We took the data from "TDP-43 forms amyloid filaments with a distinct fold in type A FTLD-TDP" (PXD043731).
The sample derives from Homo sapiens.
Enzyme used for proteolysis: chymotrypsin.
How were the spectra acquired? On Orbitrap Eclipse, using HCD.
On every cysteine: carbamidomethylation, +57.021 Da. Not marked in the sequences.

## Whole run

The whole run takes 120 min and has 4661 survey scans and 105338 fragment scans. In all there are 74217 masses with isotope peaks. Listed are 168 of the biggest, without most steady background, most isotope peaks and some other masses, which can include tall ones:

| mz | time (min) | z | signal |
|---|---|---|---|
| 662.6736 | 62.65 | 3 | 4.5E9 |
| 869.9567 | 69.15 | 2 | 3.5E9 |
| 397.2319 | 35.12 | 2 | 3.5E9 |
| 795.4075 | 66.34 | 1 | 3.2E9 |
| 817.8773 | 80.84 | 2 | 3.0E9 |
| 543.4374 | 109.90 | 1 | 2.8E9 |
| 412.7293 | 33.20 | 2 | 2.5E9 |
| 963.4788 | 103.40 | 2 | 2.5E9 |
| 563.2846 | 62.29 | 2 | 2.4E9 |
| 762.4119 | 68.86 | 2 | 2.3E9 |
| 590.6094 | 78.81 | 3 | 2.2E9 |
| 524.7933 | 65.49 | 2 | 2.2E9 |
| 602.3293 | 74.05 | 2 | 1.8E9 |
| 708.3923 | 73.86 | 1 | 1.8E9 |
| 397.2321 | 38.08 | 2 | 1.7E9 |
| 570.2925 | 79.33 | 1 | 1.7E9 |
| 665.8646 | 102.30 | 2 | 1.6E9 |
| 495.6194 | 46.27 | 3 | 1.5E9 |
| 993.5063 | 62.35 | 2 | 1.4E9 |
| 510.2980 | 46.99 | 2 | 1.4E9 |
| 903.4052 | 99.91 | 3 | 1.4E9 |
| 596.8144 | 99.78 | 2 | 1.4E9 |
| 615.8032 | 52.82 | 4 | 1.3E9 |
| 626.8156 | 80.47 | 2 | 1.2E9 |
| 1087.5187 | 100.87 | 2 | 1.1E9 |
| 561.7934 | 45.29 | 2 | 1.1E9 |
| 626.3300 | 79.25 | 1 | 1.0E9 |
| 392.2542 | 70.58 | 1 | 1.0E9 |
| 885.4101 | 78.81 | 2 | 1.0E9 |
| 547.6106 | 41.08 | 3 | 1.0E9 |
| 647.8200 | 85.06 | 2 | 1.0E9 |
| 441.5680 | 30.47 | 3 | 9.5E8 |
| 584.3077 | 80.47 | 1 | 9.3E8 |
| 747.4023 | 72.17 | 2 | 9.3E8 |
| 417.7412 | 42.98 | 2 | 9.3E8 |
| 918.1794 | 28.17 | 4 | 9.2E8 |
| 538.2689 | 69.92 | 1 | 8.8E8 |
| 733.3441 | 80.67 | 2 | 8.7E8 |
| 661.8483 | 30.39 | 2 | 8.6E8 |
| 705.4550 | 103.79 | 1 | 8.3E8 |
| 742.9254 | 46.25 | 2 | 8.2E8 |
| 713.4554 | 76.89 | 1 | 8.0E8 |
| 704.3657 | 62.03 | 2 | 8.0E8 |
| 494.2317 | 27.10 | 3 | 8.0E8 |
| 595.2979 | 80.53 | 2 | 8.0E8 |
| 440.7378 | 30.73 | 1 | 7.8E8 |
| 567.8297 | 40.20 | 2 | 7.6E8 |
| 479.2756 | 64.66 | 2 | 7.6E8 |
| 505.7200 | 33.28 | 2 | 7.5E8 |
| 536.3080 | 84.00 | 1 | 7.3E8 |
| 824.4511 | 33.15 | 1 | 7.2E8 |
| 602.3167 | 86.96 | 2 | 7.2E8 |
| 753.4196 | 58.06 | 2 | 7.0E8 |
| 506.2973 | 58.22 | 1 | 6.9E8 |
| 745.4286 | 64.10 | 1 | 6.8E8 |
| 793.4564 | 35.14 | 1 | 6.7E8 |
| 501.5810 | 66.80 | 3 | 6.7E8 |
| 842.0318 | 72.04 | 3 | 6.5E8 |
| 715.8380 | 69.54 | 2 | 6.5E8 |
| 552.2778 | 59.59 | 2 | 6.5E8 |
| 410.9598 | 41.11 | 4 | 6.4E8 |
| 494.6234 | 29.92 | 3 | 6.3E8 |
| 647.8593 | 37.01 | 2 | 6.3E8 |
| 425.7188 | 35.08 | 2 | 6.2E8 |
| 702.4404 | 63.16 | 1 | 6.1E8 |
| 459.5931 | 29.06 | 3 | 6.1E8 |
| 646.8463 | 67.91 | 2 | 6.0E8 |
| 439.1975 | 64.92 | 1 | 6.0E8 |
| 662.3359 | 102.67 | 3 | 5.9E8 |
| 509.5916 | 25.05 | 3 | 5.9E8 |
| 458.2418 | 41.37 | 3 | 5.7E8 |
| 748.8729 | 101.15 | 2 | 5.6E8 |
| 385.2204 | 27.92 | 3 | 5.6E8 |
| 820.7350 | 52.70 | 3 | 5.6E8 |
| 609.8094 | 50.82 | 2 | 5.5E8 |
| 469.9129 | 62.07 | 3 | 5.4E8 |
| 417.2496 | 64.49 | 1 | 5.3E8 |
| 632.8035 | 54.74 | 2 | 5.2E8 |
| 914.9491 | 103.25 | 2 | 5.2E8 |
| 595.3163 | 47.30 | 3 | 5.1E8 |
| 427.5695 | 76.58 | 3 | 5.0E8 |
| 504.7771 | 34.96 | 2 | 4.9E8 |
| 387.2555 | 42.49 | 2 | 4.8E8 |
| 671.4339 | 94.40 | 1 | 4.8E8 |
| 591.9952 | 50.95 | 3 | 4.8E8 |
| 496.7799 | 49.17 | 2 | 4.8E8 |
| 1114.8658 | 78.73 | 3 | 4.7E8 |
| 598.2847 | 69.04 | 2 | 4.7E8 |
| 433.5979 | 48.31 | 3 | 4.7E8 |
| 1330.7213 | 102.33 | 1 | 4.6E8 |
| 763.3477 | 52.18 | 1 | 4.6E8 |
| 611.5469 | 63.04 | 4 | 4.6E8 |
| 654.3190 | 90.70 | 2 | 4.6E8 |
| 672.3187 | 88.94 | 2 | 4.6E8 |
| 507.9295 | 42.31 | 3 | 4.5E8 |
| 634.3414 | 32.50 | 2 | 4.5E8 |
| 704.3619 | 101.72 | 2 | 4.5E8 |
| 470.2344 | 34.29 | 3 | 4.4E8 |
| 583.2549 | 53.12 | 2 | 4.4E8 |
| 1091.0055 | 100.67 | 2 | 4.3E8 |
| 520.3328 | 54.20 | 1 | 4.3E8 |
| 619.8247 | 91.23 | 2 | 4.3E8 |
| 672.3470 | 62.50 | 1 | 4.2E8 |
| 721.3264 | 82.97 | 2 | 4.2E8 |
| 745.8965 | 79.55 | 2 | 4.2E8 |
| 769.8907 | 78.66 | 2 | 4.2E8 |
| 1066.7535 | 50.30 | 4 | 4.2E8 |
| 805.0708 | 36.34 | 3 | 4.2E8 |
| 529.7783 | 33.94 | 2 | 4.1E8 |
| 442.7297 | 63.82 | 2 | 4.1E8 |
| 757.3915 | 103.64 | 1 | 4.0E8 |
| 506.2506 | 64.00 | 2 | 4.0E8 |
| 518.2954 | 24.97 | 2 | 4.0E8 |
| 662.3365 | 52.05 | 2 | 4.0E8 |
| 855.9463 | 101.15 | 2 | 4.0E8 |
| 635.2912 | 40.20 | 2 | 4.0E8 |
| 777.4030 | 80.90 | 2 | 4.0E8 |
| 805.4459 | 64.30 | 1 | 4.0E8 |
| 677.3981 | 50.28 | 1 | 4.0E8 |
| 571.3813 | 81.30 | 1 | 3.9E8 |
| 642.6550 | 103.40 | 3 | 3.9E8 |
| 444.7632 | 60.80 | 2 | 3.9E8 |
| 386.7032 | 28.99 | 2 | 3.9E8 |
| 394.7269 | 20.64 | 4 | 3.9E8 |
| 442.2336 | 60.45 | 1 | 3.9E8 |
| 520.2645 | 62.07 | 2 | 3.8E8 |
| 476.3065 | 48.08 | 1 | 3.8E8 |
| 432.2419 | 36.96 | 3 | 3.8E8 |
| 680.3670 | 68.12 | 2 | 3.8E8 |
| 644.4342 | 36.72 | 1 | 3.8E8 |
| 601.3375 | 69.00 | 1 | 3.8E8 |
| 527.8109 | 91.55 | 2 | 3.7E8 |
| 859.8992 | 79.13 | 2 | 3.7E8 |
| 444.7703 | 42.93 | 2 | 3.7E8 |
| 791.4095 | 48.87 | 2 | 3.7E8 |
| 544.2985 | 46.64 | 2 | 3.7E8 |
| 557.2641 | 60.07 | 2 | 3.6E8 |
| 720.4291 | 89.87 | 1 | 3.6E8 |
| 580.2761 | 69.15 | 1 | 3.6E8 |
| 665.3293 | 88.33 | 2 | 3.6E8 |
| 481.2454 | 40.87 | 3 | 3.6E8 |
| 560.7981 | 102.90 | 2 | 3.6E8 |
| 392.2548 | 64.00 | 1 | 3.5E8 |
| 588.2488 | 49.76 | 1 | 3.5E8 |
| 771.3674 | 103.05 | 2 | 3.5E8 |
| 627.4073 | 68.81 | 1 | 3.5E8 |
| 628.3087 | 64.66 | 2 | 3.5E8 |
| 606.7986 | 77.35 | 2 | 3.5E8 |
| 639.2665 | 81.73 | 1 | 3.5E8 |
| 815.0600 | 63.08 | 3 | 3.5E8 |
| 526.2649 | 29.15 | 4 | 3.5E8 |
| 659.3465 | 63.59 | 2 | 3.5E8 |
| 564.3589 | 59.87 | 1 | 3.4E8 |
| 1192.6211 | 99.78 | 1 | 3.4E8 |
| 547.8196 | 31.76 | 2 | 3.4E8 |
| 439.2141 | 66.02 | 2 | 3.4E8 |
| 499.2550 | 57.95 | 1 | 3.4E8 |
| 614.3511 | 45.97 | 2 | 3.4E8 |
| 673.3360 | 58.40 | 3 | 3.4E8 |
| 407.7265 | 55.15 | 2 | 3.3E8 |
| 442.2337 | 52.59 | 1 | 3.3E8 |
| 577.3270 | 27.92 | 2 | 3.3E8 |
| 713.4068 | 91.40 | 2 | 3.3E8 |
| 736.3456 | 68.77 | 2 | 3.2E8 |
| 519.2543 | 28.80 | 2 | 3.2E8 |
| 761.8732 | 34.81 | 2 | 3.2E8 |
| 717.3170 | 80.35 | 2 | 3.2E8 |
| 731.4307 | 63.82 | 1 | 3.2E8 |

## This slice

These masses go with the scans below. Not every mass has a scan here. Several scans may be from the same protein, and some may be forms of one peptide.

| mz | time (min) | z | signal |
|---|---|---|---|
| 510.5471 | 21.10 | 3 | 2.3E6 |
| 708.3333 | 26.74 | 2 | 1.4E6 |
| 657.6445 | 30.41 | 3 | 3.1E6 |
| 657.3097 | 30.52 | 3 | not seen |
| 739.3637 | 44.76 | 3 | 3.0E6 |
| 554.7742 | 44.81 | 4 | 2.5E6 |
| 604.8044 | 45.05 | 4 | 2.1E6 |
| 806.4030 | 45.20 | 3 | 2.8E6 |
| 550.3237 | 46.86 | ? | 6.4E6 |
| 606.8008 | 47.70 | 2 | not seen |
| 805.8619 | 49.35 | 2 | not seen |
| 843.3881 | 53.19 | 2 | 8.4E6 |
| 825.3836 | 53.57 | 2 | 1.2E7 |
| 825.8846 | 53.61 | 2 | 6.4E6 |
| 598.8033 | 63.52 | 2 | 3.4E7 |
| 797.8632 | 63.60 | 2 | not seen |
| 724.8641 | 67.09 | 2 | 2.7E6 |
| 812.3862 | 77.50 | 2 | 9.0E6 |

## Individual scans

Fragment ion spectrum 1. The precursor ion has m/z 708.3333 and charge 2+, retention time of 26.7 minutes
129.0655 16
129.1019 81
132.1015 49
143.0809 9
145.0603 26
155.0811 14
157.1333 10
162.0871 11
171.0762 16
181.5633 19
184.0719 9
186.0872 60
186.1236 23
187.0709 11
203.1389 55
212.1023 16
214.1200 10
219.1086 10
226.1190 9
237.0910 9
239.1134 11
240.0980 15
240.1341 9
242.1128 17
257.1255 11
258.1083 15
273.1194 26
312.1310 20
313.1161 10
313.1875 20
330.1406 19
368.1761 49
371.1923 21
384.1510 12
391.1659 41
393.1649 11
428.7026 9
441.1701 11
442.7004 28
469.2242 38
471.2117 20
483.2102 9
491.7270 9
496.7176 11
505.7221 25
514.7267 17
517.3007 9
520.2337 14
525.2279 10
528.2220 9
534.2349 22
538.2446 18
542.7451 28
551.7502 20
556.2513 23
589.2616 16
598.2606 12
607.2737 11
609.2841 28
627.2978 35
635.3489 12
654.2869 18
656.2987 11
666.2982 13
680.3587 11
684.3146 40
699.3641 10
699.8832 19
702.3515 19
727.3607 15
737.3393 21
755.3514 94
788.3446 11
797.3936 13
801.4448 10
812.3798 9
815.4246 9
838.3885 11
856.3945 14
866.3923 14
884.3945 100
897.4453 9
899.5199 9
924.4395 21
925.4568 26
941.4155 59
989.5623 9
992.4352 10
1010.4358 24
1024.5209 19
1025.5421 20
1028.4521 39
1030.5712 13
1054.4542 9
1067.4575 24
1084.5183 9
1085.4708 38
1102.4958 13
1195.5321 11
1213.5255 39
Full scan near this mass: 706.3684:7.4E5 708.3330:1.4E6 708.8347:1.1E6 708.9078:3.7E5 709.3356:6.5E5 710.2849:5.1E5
Top hit: VMHTSAGAEGSGQAL - firm
Source protein: Collagen alpha-1(IV) chain (COL4A1, P02462)
Fragment assignments: 129.07 [int(AG)] | 132.10 [y1] | 145.06 [int(GS)] | 186.09 [int(GQ)] | 187.07 [int(EG)] | 203.14 [y2] | 239.11 [int(HT)] | 240.10 [int(GAE-H2O)] | 257.13 [int(GQA)] | 258.11 [int(GAE)] | 273.12 [int(SGQ)] | 313.19 [y3-H2O] | 330.14 [int(GSGQ)] | 368.18 [b3] | 371.19 [y4-NH3] | 442.70 [b9++] | 469.22 [b4] | 471.21 [b10++] | 505.72 [b11-H2O++] | 514.73 [b11++] | 534.23 [b12-H2O++] | 538.24 [b5-H2O] | 556.25 [b5] | 598.26 [b13-H2O++] | 607.27 [b13++] | 609.28 [b6-H2O] | 627.30 [b6] | 666.30 [b7-H2O] | 684.31 [b7] | 727.36 [a8] | 737.34 [b8-H2O] | 755.35 [b8] | 856.39 [a9] | 866.39 [b9-H2O] | 884.39 [b9] | 941.42 [b10] | 1010.44 [b11-H2O] | 1028.45 [b11] | 1067.46 [b12-H2O] | 1085.47 [b12] | 1213.53 [b13]

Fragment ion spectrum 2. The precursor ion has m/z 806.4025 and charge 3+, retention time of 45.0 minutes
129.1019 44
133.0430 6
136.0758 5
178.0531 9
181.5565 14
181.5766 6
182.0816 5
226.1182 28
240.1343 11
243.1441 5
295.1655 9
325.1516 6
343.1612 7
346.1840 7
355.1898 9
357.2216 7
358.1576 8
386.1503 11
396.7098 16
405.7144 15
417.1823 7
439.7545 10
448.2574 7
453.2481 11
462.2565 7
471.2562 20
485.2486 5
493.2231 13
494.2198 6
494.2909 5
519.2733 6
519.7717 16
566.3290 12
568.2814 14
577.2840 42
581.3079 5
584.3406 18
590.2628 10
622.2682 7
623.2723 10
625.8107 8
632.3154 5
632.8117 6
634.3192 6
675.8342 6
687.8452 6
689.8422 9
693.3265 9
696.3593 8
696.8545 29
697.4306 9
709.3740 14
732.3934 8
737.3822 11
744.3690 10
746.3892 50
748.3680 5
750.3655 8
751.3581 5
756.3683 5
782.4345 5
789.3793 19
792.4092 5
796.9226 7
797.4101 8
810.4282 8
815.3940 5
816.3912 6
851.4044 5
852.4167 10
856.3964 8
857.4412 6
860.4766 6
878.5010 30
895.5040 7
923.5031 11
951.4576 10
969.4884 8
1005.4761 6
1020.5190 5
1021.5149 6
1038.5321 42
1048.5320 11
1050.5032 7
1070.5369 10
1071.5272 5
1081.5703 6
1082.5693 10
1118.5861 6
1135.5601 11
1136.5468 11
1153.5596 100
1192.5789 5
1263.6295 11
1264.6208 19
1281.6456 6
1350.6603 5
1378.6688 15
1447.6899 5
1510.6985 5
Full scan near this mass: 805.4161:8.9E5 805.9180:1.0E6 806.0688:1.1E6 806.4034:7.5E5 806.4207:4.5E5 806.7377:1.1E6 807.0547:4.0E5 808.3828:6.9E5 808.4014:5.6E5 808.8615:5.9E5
Top hit: VTRHSQTIDDPQCPSGTKILY as its M+1 isotope - firm
Source protein: Collagen alpha-1(IV) chain (COL4A1, P02462)
Fragment assignments: 133.04 [C(cam) immonium] | 136.08 [Y immonium] | 182.08 [y1] | 226.12 [int(PQ)] | 295.17 [y2] | 343.16 [int(PSGT)] | 346.18 [b6-H2O++] | 355.19 [b6++] | 357.22 [b3] | 386.15 [int(PQC)] | 396.71 [b7-H2O++] | 405.71 [b7++] | 439.75 [y8++] | 453.25 [b8-H2O++] | 462.26 [b8++] | 471.26 [int(PSGTK)] | 494.29 [b4] | 519.77 [b9++] | 568.28 [b10-H2O++] | 577.28 [b10++] | 581.31 [b5] | 584.34 [int(PSGTKI)] | 625.81 [b11++] | 632.32 [y11++] | 632.81 [y11++ iso1] | 689.84 [b12++] | 709.37 [b6] | 792.41 [b7-H2O] | 810.43 [b7] | 860.48 [y8-H2O] | 878.50 [y8] | 923.50 [b8] | 1020.52 [b9-H2O] | 1021.51 [b9-NH3] | 1038.53 [b9] | 1135.56 [b10-H2O] | 1136.55 [b10-NH3] | 1153.56 [b10] | 1263.63 [y11] | 1378.67 [b12]

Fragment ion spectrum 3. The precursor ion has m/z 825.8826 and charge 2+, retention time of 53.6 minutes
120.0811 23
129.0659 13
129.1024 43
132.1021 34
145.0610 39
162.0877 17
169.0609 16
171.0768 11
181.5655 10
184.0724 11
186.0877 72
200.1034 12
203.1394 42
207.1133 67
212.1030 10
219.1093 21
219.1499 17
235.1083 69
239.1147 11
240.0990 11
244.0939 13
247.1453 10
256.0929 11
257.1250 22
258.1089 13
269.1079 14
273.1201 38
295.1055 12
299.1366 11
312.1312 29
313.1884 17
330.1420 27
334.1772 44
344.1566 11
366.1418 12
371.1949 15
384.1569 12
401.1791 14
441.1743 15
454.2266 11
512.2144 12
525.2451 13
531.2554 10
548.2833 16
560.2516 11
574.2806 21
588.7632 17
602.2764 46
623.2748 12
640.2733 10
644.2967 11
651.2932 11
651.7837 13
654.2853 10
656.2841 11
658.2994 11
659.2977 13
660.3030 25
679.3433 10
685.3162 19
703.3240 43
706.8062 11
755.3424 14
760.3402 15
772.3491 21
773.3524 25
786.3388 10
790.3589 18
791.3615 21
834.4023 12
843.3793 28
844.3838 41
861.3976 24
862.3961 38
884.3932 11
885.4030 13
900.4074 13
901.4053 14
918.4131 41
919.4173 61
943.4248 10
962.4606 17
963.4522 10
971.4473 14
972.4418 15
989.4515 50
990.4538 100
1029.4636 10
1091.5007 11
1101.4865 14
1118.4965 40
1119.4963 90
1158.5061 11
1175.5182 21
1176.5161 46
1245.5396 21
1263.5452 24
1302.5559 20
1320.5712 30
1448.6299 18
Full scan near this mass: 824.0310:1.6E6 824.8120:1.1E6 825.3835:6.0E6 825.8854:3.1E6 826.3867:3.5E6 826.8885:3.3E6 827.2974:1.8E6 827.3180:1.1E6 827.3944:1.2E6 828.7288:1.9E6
Top hit: SFVMHTSAGAEGSGQAL as its M+1 isotope - firm
Source protein: Collagen alpha-1(IV) chain (COL4A1, P02462)
Fragment assignments: 120.08 [F immonium] | 132.10 [y1] | 200.10 [int(AGA)] | 203.14 [y2] | 207.11 [a2] | 235.11 [b2] | 240.10 [int(GAE-H2O)] | 257.13 [int(GQA)] | 258.11 [int(GAE)] | 273.12 [int(SGQ)] | 313.19 [y3-H2O] | 330.14 [int(GSGQ)] | 334.18 [b3] | 344.16 [int(SGQA)] | 371.19 [y4-NH3] | 574.28 [a5] | 602.28 [b5] | 644.30 [y7-NH3] | 685.32 [b6-H2O] | 703.32 [b6] | 772.35 [b7-H2O] | 773.35 [y16-NH3++] | 790.36 [b7] | 791.36 [b7 iso1] | 843.38 [b8-H2O] | 844.38 [b8-H2O iso1] | 861.40 [b8] | 862.40 [b8 iso1] | 900.41 [b9-H2O] | 901.41 [b9-H2O iso1] | 918.41 [b9] | 919.42 [b9 iso1] | 971.45 [b10-H2O] | 989.45 [b10] | 990.45 [b10 iso1] | 1118.50 [b11] | 1119.50 [b11 iso1] | 1175.52 [b12] | 1176.52 [b12 iso1]

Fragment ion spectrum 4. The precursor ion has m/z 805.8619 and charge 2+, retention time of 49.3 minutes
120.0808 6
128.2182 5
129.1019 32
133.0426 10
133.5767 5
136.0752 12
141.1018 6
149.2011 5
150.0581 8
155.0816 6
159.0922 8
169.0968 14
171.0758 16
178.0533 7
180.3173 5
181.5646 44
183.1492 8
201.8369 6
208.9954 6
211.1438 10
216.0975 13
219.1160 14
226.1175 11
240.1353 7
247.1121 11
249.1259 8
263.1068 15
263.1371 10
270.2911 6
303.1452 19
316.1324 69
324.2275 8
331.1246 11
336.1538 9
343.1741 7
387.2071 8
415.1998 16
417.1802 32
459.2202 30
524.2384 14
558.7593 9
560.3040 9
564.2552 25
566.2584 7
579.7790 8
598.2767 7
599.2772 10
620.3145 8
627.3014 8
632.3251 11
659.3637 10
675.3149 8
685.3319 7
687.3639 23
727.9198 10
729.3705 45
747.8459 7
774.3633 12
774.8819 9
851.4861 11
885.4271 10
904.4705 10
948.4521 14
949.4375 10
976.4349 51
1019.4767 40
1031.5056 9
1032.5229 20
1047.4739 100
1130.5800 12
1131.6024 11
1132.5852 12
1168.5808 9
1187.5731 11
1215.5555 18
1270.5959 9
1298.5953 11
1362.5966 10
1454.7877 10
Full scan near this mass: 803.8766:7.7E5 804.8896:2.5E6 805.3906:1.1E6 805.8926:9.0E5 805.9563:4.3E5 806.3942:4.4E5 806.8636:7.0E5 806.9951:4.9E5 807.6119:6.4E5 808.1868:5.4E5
Top hit: ISRCAVCEAPAM(ox)VM - good
Source protein: Collagen alpha-1(IV) chain (COL4A1, P02462)
Fragment assignments: 133.04 [C(cam) immonium] | 150.06 [y1] | 240.14 [int(APA)] | 249.13 [y2] | 316.13 [int(PAM(ox))] | 415.20 [b7-H2O++] | 524.24 [b9++] | 564.26 [y5] | 599.28 [b11-H2O++] | 659.36 [a6] | 687.36 [b6] | 976.43 [b8] | 1019.48 [a9] | 1047.47 [b9] | 1187.57 [a11] | 1215.56 [b11] | 1298.60 [b12-CH4SO] | 1362.60 [b12]

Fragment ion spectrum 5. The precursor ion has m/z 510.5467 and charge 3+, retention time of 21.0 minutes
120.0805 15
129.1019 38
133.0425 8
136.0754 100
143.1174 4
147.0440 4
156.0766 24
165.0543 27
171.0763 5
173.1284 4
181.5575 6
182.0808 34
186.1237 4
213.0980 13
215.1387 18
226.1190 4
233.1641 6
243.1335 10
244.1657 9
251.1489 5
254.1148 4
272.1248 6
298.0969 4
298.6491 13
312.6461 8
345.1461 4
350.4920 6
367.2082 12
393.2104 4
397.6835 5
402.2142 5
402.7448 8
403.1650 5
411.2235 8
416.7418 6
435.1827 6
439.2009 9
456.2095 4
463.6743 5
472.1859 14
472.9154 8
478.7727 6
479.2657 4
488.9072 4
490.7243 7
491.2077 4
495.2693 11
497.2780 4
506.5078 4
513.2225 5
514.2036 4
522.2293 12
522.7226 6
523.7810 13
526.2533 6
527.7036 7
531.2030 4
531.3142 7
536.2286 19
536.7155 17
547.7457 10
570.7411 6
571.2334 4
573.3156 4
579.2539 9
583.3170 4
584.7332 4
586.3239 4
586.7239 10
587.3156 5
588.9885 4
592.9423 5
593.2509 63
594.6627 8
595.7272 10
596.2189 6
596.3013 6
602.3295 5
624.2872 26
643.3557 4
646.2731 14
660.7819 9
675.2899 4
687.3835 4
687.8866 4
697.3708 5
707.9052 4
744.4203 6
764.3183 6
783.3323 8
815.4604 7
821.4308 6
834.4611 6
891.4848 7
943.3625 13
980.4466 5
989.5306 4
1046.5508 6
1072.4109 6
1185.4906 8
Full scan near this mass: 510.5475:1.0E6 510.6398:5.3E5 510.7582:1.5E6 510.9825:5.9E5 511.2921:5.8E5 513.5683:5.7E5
Top hit: IECHGRGTCNYY - firm
Source protein: Collagen alpha-1(IV) chain (COL4A1, P02462) (or a close relative)
Fragment assignments: 133.04 [C(cam) immonium] | 136.08 [Y immonium] | 182.08 [y1] | 215.14 [a2] | 243.13 [b2] | 345.15 [y2] | 403.17 [b3] | 456.21 [b8++] | 527.70 [b9-NH3++] | 536.23 [b9++] | 584.73 [b10-NH3++] | 593.25 [b10++] | 1185.49 [b10]

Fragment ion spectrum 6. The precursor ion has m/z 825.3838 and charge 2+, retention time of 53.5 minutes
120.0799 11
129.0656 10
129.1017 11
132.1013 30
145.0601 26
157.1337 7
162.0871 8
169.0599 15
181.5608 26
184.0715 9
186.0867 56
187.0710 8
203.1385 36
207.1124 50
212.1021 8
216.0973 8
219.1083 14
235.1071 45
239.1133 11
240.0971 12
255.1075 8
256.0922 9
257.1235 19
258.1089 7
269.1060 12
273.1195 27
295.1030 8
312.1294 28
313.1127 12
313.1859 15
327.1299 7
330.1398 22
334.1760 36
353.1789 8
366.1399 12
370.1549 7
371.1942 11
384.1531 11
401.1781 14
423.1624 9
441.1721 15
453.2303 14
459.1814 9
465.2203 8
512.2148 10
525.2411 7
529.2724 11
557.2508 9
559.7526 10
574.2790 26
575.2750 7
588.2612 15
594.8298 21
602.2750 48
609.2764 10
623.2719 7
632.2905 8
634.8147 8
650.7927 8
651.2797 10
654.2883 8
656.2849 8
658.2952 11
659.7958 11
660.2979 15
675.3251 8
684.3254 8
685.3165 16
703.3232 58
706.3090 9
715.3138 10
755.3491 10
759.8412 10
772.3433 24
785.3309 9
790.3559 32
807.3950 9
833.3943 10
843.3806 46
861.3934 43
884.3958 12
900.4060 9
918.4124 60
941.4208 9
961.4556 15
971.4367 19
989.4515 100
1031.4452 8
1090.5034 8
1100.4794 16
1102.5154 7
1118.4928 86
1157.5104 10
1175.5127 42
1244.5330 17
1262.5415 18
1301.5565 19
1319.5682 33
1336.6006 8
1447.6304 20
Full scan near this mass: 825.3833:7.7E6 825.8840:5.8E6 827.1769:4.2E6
Relative to scan 1, this peptide measures about 234.10 Da heavier. The peaks in common include that scan's y1 and y2. Moved by the same mass: that scan's b3 to 602.28 (b5 here), b4 to 703.32 (b6 here), b5 to 790.36 (b7 here), b6 to 861.39 (b8 here), b7 to 918.41 (b9 here).
Top hit: SFVMHTSAGAEGSGQAL - firm
Source protein: Collagen alpha-1(IV) chain (COL4A1, P02462)
Fragment assignments: 120.08 [F immonium] | 129.07 [int(AG)] | 132.10 [y1] | 145.06 [int(GS)] | 169.06 [int(EG-H2O)] | 186.09 [int(GQ)] | 187.07 [int(EG)] | 203.14 [y2] | 207.11 [a2] | 216.10 [int(SAG)] | 235.11 [b2] | 239.11 [int(HT)] | 240.10 [int(GAE-H2O)] | 255.11 [int(SGQ-H2O)] | 257.12 [int(GQA)] | 258.11 [int(GAE)] | 269.11 [int(MH)] | 273.12 [int(SGQ)] | 313.19 [y3-H2O] | 330.14 [int(GSGQ)] | 334.18 [b3] | 370.15 [int(MHT)] | 371.19 [y4-NH3] | 465.22 [b4] | 559.75 [b11++] | 574.28 [a5] | 588.26 [b12++] | 602.28 [b5] | 651.28 [b14-H2O++] | 675.33 [a6] | 685.32 [b6-H2O] | 703.32 [b6] | 759.84 [b16++] | 772.34 [b7-H2O] | 790.36 [b7] | 833.39 [a8] | 843.38 [b8-H2O] | 861.39 [b8] | 900.41 [b9-H2O] | 918.41 [b9] | 961.46 [a10] | 971.44 [b10-H2O] | 989.45 [b10] | 1090.50 [a11] | 1100.48 [b11-H2O] | 1118.49 [b11] | 1157.51 [b12-H2O] | 1175.51 [b12] | 1244.53 [b13-H2O] | 1262.54 [b13] | 1301.56 [b14-H2O] | 1319.57 [b14] | 1447.63 [b15]

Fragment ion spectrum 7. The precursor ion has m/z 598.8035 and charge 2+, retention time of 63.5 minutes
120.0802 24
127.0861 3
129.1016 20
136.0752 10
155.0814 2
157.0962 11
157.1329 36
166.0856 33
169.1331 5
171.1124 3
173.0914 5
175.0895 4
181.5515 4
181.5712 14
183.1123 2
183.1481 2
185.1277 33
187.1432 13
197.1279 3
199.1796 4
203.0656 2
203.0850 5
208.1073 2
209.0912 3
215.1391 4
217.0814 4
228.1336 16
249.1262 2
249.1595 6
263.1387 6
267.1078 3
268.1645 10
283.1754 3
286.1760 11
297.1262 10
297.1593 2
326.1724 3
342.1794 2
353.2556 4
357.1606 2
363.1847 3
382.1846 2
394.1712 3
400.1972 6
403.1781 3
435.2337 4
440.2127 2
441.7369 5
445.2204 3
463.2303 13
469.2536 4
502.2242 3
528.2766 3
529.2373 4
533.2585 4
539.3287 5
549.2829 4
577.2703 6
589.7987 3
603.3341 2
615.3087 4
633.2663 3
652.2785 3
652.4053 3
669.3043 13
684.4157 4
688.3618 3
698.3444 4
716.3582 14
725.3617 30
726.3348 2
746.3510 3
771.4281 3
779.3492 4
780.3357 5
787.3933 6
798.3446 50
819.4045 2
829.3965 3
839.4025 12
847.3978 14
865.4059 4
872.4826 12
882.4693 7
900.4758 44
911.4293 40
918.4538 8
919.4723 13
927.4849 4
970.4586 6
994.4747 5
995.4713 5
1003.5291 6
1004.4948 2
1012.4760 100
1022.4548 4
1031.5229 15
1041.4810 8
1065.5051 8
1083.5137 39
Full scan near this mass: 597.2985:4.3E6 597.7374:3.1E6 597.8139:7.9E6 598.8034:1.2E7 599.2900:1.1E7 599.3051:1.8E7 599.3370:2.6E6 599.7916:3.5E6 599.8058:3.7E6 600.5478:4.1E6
Top hit: LATIERSEMF - firm
Source protein: Collagen alpha-1(IV) chain (COL4A1, P02462)
Fragment assignments: 120.08 [F immonium] | 155.08 [int(AT-H2O)] | 157.13 [a2] | 166.09 [y1] | 173.09 [int(AT)] | 185.13 [b2] | 187.14 [int(TI-CO)] | 197.13 [int(TI-H2O)] | 215.14 [int(TI)] | 217.08 [int(SE)] | 268.16 [b3-H2O] | 286.18 [b3] | 297.13 [y2] | 441.74 [b8-H2O++] | 502.22 [int(ERSE)] | 533.26 [y9-H2O++] | 589.80 [parent-H2O++] | 652.28 [y5-NH3] | 669.30 [y5] | 771.43 [b7] | 780.34 [y6-H2O] | 798.34 [y6] | 872.48 [a8] | 882.47 [b8-H2O] | 900.48 [b8] | 911.43 [y7] | 994.47 [y8-H2O] | 995.47 [y8-H2O iso1] | 1003.53 [a9] | 1012.48 [y8] | 1031.52 [b9] | 1065.51 [y9-H2O] | 1083.51 [y9]

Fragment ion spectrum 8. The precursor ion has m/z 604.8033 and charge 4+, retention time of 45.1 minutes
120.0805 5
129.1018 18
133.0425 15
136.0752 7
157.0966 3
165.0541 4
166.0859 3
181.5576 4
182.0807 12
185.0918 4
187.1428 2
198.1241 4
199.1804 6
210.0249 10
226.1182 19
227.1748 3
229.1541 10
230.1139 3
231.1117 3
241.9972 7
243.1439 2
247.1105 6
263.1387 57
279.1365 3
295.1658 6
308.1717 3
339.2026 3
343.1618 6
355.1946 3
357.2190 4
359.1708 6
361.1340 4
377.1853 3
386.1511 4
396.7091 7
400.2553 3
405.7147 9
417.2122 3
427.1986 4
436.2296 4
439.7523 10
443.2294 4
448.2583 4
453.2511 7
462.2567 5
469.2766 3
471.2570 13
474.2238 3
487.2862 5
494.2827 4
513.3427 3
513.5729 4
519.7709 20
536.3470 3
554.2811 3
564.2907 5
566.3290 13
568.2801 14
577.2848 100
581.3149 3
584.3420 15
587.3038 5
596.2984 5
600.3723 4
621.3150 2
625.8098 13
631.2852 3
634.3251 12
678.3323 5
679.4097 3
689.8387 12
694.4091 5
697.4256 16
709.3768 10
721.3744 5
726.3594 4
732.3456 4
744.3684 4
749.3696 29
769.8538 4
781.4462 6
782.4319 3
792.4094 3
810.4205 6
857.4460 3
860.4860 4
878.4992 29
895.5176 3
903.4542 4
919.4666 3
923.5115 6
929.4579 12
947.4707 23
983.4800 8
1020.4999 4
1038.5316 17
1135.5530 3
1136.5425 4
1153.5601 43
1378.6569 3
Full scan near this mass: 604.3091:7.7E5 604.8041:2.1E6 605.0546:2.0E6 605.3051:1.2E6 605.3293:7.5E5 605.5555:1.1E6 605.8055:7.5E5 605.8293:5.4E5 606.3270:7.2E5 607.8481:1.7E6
Top hit: VTRHSQTIDDPQCPSGTKILY - firm
Source protein: Collagen alpha-1(IV) chain (COL4A1, P02462)
Fragment assignments: 133.04 [C(cam) immonium] | 136.08 [Y immonium] | 157.10 [int(PS-CO)] | 182.08 [y1] | 185.09 [int(PS)] | 198.12 [int(PQ-CO)] | 199.18 [int(IL-CO)] | 226.12 [int(PQ)] | 227.17 [int(IL)] | 230.11 [int(QT)] | 295.17 [y2] | 343.16 [int(PSGT)] | 355.19 [b6++] | 386.15 [int(PQC)] | 396.71 [b7-H2O++] | 400.26 [int(GTKI)] | 405.71 [b7++] | 439.75 [y8++] | 453.25 [b8-H2O++] | 462.26 [b8++] | 471.26 [int(PSGTK)] | 494.28 [b4] | 513.57 [b13+++] | 519.77 [b9++] | 536.35 [y4] | 564.29 [b5-NH3] | 568.28 [b10-H2O++] | 577.28 [b10++] | 581.31 [b5] | 584.34 [int(PSGTKI)] | 625.81 [b11++] | 689.84 [b12++] | 694.41 [y6] | 709.38 [b6] | 769.85 [b13++] | 781.45 [y7] | 782.43 [a7] | 792.41 [b7-H2O] | 810.42 [b7] | 860.49 [y8-H2O] | 878.50 [y8] | 923.51 [b8] | 1038.53 [b9] | 1135.55 [b10-H2O] | 1136.54 [b10-NH3] | 1153.56 [b10]
Likely also present: GHLQQGGAPTPF [z=2] - 166.09 [y1] | 263.14 [y2] | 308.17 [b3] | 436.23 [b4] | 621.32 [b6] | 678.33 [b7] | 749.37 [b8] | 947.47 [b10]

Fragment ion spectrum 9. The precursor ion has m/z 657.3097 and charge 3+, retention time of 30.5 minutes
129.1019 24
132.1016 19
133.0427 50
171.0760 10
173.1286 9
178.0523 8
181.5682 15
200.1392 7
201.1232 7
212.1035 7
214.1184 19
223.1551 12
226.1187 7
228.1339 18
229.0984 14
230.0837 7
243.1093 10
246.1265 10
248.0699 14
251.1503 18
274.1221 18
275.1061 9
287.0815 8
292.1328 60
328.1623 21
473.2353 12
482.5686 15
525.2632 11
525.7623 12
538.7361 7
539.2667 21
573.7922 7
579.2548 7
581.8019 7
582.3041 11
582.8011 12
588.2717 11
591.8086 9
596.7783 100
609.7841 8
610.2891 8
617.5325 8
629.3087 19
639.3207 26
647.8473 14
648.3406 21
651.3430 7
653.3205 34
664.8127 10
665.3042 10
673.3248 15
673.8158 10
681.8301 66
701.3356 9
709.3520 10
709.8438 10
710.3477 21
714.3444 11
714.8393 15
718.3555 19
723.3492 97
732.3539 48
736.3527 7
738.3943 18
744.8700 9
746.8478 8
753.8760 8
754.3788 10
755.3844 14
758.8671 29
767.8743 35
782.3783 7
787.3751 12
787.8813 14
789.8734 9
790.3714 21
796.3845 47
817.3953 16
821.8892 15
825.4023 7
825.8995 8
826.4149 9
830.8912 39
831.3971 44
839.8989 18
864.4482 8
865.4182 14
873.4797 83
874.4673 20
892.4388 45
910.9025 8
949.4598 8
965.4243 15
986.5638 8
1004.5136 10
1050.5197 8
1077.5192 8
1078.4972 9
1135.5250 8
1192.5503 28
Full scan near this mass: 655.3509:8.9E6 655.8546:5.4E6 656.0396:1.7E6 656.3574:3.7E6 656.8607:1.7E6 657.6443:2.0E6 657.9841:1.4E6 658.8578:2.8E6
Top hit: VQGNERAHGQDLGTAGSCL - firm
Source protein: Collagen alpha-1(IV) chain (COL4A1, P02462)
Fragment assignments: 132.10 [y1] | 133.04 [C(cam) immonium] | 200.14 [a2] | 228.13 [b2] | 248.07 [int(SC)] | 274.12 [y2-H2O] | 292.13 [y2] | 539.27 [b10++] | 596.78 [b11++] | 653.32 [b12++] | 673.32 [b13-NH3++] | 681.83 [b13++] | 723.35 [b14-H2O++] | 732.35 [b14++] | 755.38 [b7] | 758.87 [b15-H2O++] | 767.87 [b15++] | 787.38 [b16-H2O++] | 787.88 [b16-H2O++ iso1] | 796.38 [b16++] | 830.89 [b17-H2O++] | 831.40 [b17-H2O++ iso1] | 839.90 [b17++] | 864.45 [a8] | 892.44 [b8] | 910.90 [b18-H2O++] | 949.46 [b9] | 1077.52 [b10] | 1078.50 [y11] | 1192.55 [b11]

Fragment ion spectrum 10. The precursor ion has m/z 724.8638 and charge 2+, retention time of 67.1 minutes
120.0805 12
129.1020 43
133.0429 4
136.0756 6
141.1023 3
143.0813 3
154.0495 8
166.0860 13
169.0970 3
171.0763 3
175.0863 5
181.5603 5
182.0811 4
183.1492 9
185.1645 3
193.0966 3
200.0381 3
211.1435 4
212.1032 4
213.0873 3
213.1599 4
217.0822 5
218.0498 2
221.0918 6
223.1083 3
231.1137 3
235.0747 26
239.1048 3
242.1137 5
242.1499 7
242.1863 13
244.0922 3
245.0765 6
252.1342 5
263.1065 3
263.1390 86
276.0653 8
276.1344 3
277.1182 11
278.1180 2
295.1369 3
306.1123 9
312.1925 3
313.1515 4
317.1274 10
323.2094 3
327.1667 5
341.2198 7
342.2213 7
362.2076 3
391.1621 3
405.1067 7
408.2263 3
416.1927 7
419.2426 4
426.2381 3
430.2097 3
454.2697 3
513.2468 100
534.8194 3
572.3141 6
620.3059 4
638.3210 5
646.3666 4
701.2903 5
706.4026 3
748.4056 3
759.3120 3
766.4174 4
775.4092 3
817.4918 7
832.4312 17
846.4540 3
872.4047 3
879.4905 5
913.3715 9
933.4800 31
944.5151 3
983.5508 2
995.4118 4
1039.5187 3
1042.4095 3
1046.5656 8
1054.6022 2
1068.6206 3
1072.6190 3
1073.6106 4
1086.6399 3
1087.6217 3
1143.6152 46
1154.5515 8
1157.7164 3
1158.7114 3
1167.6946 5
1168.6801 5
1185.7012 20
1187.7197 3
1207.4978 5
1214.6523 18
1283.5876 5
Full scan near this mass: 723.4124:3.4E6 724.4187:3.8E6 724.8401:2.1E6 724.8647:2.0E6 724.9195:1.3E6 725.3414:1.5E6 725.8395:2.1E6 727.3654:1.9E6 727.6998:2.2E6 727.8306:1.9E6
Top hit: SM(ox)APITGENIRPF - firm
Source protein: Collagen alpha-1(IV) chain (COL4A1, P02462)
Fragment assignments: 120.08 [F immonium] | 166.09 [y1] | 171.08 [b2-CH4SO] | 235.07 [b2] | 242.11 [b3-CH4SO] | 263.14 [y2] | 278.12 [a3] | 306.11 [b3] | 312.19 [int(PIT)] | 419.24 [y3] | 572.31 [y10++] | 646.37 [y5] | 775.41 [y6] | 832.43 [y7] | 933.48 [y8] | 1046.57 [y9] | 1143.62 [y10] | 1214.65 [y11]

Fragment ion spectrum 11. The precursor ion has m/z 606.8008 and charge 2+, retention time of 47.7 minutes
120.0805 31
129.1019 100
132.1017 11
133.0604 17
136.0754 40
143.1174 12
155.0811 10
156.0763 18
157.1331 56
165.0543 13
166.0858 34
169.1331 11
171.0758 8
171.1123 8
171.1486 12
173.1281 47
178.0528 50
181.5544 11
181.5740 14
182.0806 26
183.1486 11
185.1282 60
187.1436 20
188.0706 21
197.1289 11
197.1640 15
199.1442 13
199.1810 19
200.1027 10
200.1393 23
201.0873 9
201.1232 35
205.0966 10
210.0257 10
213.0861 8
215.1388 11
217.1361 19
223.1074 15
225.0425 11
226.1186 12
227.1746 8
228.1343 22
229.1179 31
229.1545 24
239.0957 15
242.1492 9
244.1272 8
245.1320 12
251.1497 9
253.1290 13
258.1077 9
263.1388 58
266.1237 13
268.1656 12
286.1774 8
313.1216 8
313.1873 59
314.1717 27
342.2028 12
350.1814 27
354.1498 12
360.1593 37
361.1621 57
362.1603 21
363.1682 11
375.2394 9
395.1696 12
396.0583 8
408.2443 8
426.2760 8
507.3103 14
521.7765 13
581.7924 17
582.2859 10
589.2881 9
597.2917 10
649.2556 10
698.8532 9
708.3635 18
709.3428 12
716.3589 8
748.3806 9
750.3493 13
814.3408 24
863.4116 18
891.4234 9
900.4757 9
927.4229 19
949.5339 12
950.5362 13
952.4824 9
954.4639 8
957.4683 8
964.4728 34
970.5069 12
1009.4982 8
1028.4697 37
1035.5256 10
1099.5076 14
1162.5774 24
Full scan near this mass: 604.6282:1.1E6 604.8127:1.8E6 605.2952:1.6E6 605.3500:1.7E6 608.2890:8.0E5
Relative to scan 7, this peptide measures about 15.99 Da heavier. The peaks in common include that scan's b2, b3, b8 and y1. Shifted by that mass: that scan's y2 to 313.12, y6 to 814.34, y7 to 927.42, y8 to 1028.47, y9 to 1099.51.
Top hit: LATIERSEM(ox)F - firm
Source protein: Collagen alpha-1(IV) chain (COL4A1, P02462)
Fragment assignments: 120.08 [F immonium] | 157.13 [a2] | 166.09 [y1] | 185.13 [b2] | 268.17 [b3-H2O] | 286.18 [b3] | 313.12 [y2] | 814.34 [y6] | 900.48 [b8] | 927.42 [y7] | 964.47 [y8-CH4SO] | 1028.47 [y8] | 1099.51 [y9]

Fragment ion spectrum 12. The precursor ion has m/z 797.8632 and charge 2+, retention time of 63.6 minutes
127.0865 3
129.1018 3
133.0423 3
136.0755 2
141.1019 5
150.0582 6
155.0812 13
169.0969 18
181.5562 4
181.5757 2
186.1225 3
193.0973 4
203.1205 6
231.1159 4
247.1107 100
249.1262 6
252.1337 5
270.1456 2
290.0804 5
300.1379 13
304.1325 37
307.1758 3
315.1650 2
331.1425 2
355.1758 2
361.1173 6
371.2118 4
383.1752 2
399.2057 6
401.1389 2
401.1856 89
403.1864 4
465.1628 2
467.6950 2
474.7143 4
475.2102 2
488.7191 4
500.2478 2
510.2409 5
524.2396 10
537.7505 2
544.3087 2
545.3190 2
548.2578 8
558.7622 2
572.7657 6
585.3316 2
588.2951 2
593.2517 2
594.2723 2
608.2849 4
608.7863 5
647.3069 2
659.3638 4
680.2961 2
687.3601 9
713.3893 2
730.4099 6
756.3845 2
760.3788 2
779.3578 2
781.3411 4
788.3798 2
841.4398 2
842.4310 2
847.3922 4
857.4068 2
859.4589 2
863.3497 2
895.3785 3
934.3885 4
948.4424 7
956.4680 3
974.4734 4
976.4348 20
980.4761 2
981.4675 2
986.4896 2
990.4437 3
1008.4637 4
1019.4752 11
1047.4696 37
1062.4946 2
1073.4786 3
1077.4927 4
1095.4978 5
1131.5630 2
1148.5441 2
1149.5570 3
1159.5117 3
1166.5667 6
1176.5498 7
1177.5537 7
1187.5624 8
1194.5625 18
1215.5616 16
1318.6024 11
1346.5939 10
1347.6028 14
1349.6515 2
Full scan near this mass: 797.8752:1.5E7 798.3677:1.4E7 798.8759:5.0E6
Relative to scan 4, this peptide measures about 16.00 Da lighter. The peaks in common include scan 4's b6, b8, b9, b9++, b11, y1 and y2. Moved by the same mass: that scan's b12 to 1346.59, y5 to 548.26.
Top hit: ISRCAVCEAPAMVM - firm
Source protein: Collagen alpha-1(IV) chain (COL4A1, P02462)
Fragment assignments: 133.04 [C(cam) immonium] | 150.06 [y1] | 231.12 [y2-H2O] | 249.13 [y2] | 488.72 [b8++] | 524.24 [b9++] | 548.26 [y5] | 572.77 [b10++] | 588.30 [b5] | 608.28 [b11++] | 608.79 [b11++ iso1] | 659.36 [a6] | 687.36 [b6] | 847.39 [b7] | 948.44 [a8] | 976.43 [b8] | 1019.48 [a9] | 1047.47 [b9] | 1187.56 [a11] | 1215.56 [b11] | 1318.60 [a12] | 1346.59 [b12] | 1347.60 [b12 iso1]

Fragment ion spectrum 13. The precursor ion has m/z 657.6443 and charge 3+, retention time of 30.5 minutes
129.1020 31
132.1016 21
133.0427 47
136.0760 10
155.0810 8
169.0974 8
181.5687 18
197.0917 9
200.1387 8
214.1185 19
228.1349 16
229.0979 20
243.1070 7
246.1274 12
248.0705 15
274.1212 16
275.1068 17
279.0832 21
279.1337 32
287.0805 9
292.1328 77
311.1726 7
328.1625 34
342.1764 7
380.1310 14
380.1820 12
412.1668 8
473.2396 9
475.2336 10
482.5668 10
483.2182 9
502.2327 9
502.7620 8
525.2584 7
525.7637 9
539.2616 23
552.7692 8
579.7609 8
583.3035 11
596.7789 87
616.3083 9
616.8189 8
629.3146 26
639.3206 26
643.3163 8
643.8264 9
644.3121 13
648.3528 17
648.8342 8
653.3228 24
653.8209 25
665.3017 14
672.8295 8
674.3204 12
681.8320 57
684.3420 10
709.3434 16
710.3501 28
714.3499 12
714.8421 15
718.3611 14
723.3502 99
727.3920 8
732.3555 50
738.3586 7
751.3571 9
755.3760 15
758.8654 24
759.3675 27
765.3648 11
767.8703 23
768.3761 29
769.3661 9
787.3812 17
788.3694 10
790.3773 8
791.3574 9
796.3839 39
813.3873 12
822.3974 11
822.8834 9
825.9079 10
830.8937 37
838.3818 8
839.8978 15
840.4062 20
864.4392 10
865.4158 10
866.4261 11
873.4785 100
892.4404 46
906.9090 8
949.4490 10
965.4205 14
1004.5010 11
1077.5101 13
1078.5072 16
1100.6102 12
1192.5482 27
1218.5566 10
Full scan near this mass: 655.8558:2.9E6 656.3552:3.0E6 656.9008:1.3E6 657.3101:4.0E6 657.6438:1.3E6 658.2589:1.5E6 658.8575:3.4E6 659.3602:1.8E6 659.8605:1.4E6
Top hit: VQGNERAHGQDLGTAGSCL as its M+1 isotope - firm
Source protein: Collagen alpha-1(IV) chain (COL4A1, P02462)
Fragment assignments: 132.10 [y1] | 133.04 [C(cam) immonium] | 200.14 [a2] | 228.13 [b2] | 248.07 [int(SC)] | 274.12 [y2-H2O] | 292.13 [y2] | 475.23 [b9++] | 539.26 [b10++] | 596.78 [b11++] | 644.31 [b12-H2O++] | 653.32 [b12++] | 653.82 [b12++ iso1] | 665.30 [y7] | 672.83 [b13-H2O++] | 681.83 [b13++] | 684.34 [b6] | 723.35 [b14-H2O++] | 732.36 [b14++] | 738.36 [b7-NH3] | 755.38 [b7] | 758.87 [b15-H2O++] | 759.37 [b15-NH3++] | 767.87 [b15++] | 768.38 [b15++ iso1] | 787.38 [b16-H2O++] | 796.38 [b16++] | 830.89 [b17-H2O++] | 839.90 [b17++] | 840.41 [b17++ iso1] | 864.44 [a8] | 892.44 [b8] | 949.45 [b9] | 1077.51 [b10] | 1078.51 [b10 iso1] | 1192.55 [b11]

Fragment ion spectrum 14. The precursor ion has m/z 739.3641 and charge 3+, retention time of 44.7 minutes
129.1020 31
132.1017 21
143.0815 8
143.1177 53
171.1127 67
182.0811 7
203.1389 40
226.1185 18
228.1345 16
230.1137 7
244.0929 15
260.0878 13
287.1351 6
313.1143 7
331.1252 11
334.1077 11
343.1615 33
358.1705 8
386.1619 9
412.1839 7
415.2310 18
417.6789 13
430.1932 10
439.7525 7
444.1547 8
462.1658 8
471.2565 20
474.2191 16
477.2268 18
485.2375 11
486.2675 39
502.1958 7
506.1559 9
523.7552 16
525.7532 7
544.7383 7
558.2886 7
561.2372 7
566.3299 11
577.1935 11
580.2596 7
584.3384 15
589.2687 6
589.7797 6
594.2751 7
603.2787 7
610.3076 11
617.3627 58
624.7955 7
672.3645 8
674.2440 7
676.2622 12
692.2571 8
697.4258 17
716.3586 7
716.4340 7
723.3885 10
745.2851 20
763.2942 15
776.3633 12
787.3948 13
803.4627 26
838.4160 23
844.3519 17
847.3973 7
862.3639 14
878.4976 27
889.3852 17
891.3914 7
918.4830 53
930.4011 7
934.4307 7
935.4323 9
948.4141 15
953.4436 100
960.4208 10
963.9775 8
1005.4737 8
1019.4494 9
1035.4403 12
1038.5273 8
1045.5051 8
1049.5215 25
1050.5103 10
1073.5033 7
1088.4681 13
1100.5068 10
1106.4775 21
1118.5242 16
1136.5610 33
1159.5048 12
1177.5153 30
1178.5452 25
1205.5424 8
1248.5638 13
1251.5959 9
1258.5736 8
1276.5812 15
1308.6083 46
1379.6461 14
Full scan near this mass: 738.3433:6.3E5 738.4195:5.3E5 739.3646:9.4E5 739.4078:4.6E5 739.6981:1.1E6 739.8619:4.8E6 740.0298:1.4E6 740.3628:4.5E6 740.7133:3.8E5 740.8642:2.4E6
Compared with scan 8, this peptide measures about 200.11 Da lighter. Recurring here: that scan's y1, y8 and y8++. Shifted by that mass, divided by the ion's charge: that scan's b7 to 610.31 (b5 here), b8 to 723.39 (b6 here), b9 to 838.42 (b7 here), b10 to 953.44 (b8 here), b10++ to 477.23 (b8++ here).
Top hit: RHSQTIDDPQCPSGTKILY - good
Source protein: Collagen alpha-1(IV) chain (COL4A1, P02462)
Fragment assignments: 182.08 [y1] | 439.75 [y8++] | 477.23 [b8++] | 525.75 [b9++] | 589.78 [b10++] | 610.31 [b5] | 723.39 [b6] | 838.42 [b7] | 878.50 [y8] | 935.43 [b8-H2O] | 953.44 [b8] | 1038.53 [y9] | 1178.55 [b10]

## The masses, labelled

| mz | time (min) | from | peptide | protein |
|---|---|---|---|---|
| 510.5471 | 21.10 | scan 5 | IECHGRGTCNYY | COL4A1 (or a close relative) |
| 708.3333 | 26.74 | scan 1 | VMHTSAGAEGSGQAL | COL4A1 |
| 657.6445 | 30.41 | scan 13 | VQGNERAHGQDLGTAGSCL as its M+1 isotope | COL4A1 |
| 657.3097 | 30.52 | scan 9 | VQGNERAHGQDLGTAGSCL | COL4A1 |
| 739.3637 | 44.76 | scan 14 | RHSQTIDDPQCPSGTKILY | COL4A1 |
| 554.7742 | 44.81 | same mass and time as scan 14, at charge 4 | RHSQTIDDPQCPSGTKILY | COL4A1 |
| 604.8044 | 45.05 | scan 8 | VTRHSQTIDDPQCPSGTKILY | COL4A1 |
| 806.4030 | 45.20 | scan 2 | VTRHSQTIDDPQCPSGTKILY as its M+1 isotope | COL4A1 |
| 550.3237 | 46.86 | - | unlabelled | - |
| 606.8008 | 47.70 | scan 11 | LATIERSEM(ox)F | COL4A1 |
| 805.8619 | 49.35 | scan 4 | ISRCAVCEAPAM(ox)VM | COL4A1 |
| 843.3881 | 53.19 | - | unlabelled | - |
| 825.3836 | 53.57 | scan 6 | SFVMHTSAGAEGSGQAL | COL4A1 |
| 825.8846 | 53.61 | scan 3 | SFVMHTSAGAEGSGQAL as its M+1 isotope | COL4A1 |
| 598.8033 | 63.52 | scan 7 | LATIERSEMF | COL4A1 |
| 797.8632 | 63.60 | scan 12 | ISRCAVCEAPAMVM | COL4A1 |
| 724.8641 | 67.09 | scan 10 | SM(ox)APITGENIRPF | COL4A1 |
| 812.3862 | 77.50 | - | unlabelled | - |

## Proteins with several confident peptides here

- Scans 1, 2, 3, 4, 5, 6, 7, 8, 9, 10, 11, 12, 13 and 14: 9 peptides of Collagen alpha-1(IV) chain (COL4A1, P02462). These scans cover residues 1448-1468, 1476-1494, 1532-1558, 1582-1598, 1614-1625 and 1633-1642 of its 1669 residues. 1 of the peptides could also come from a close relative.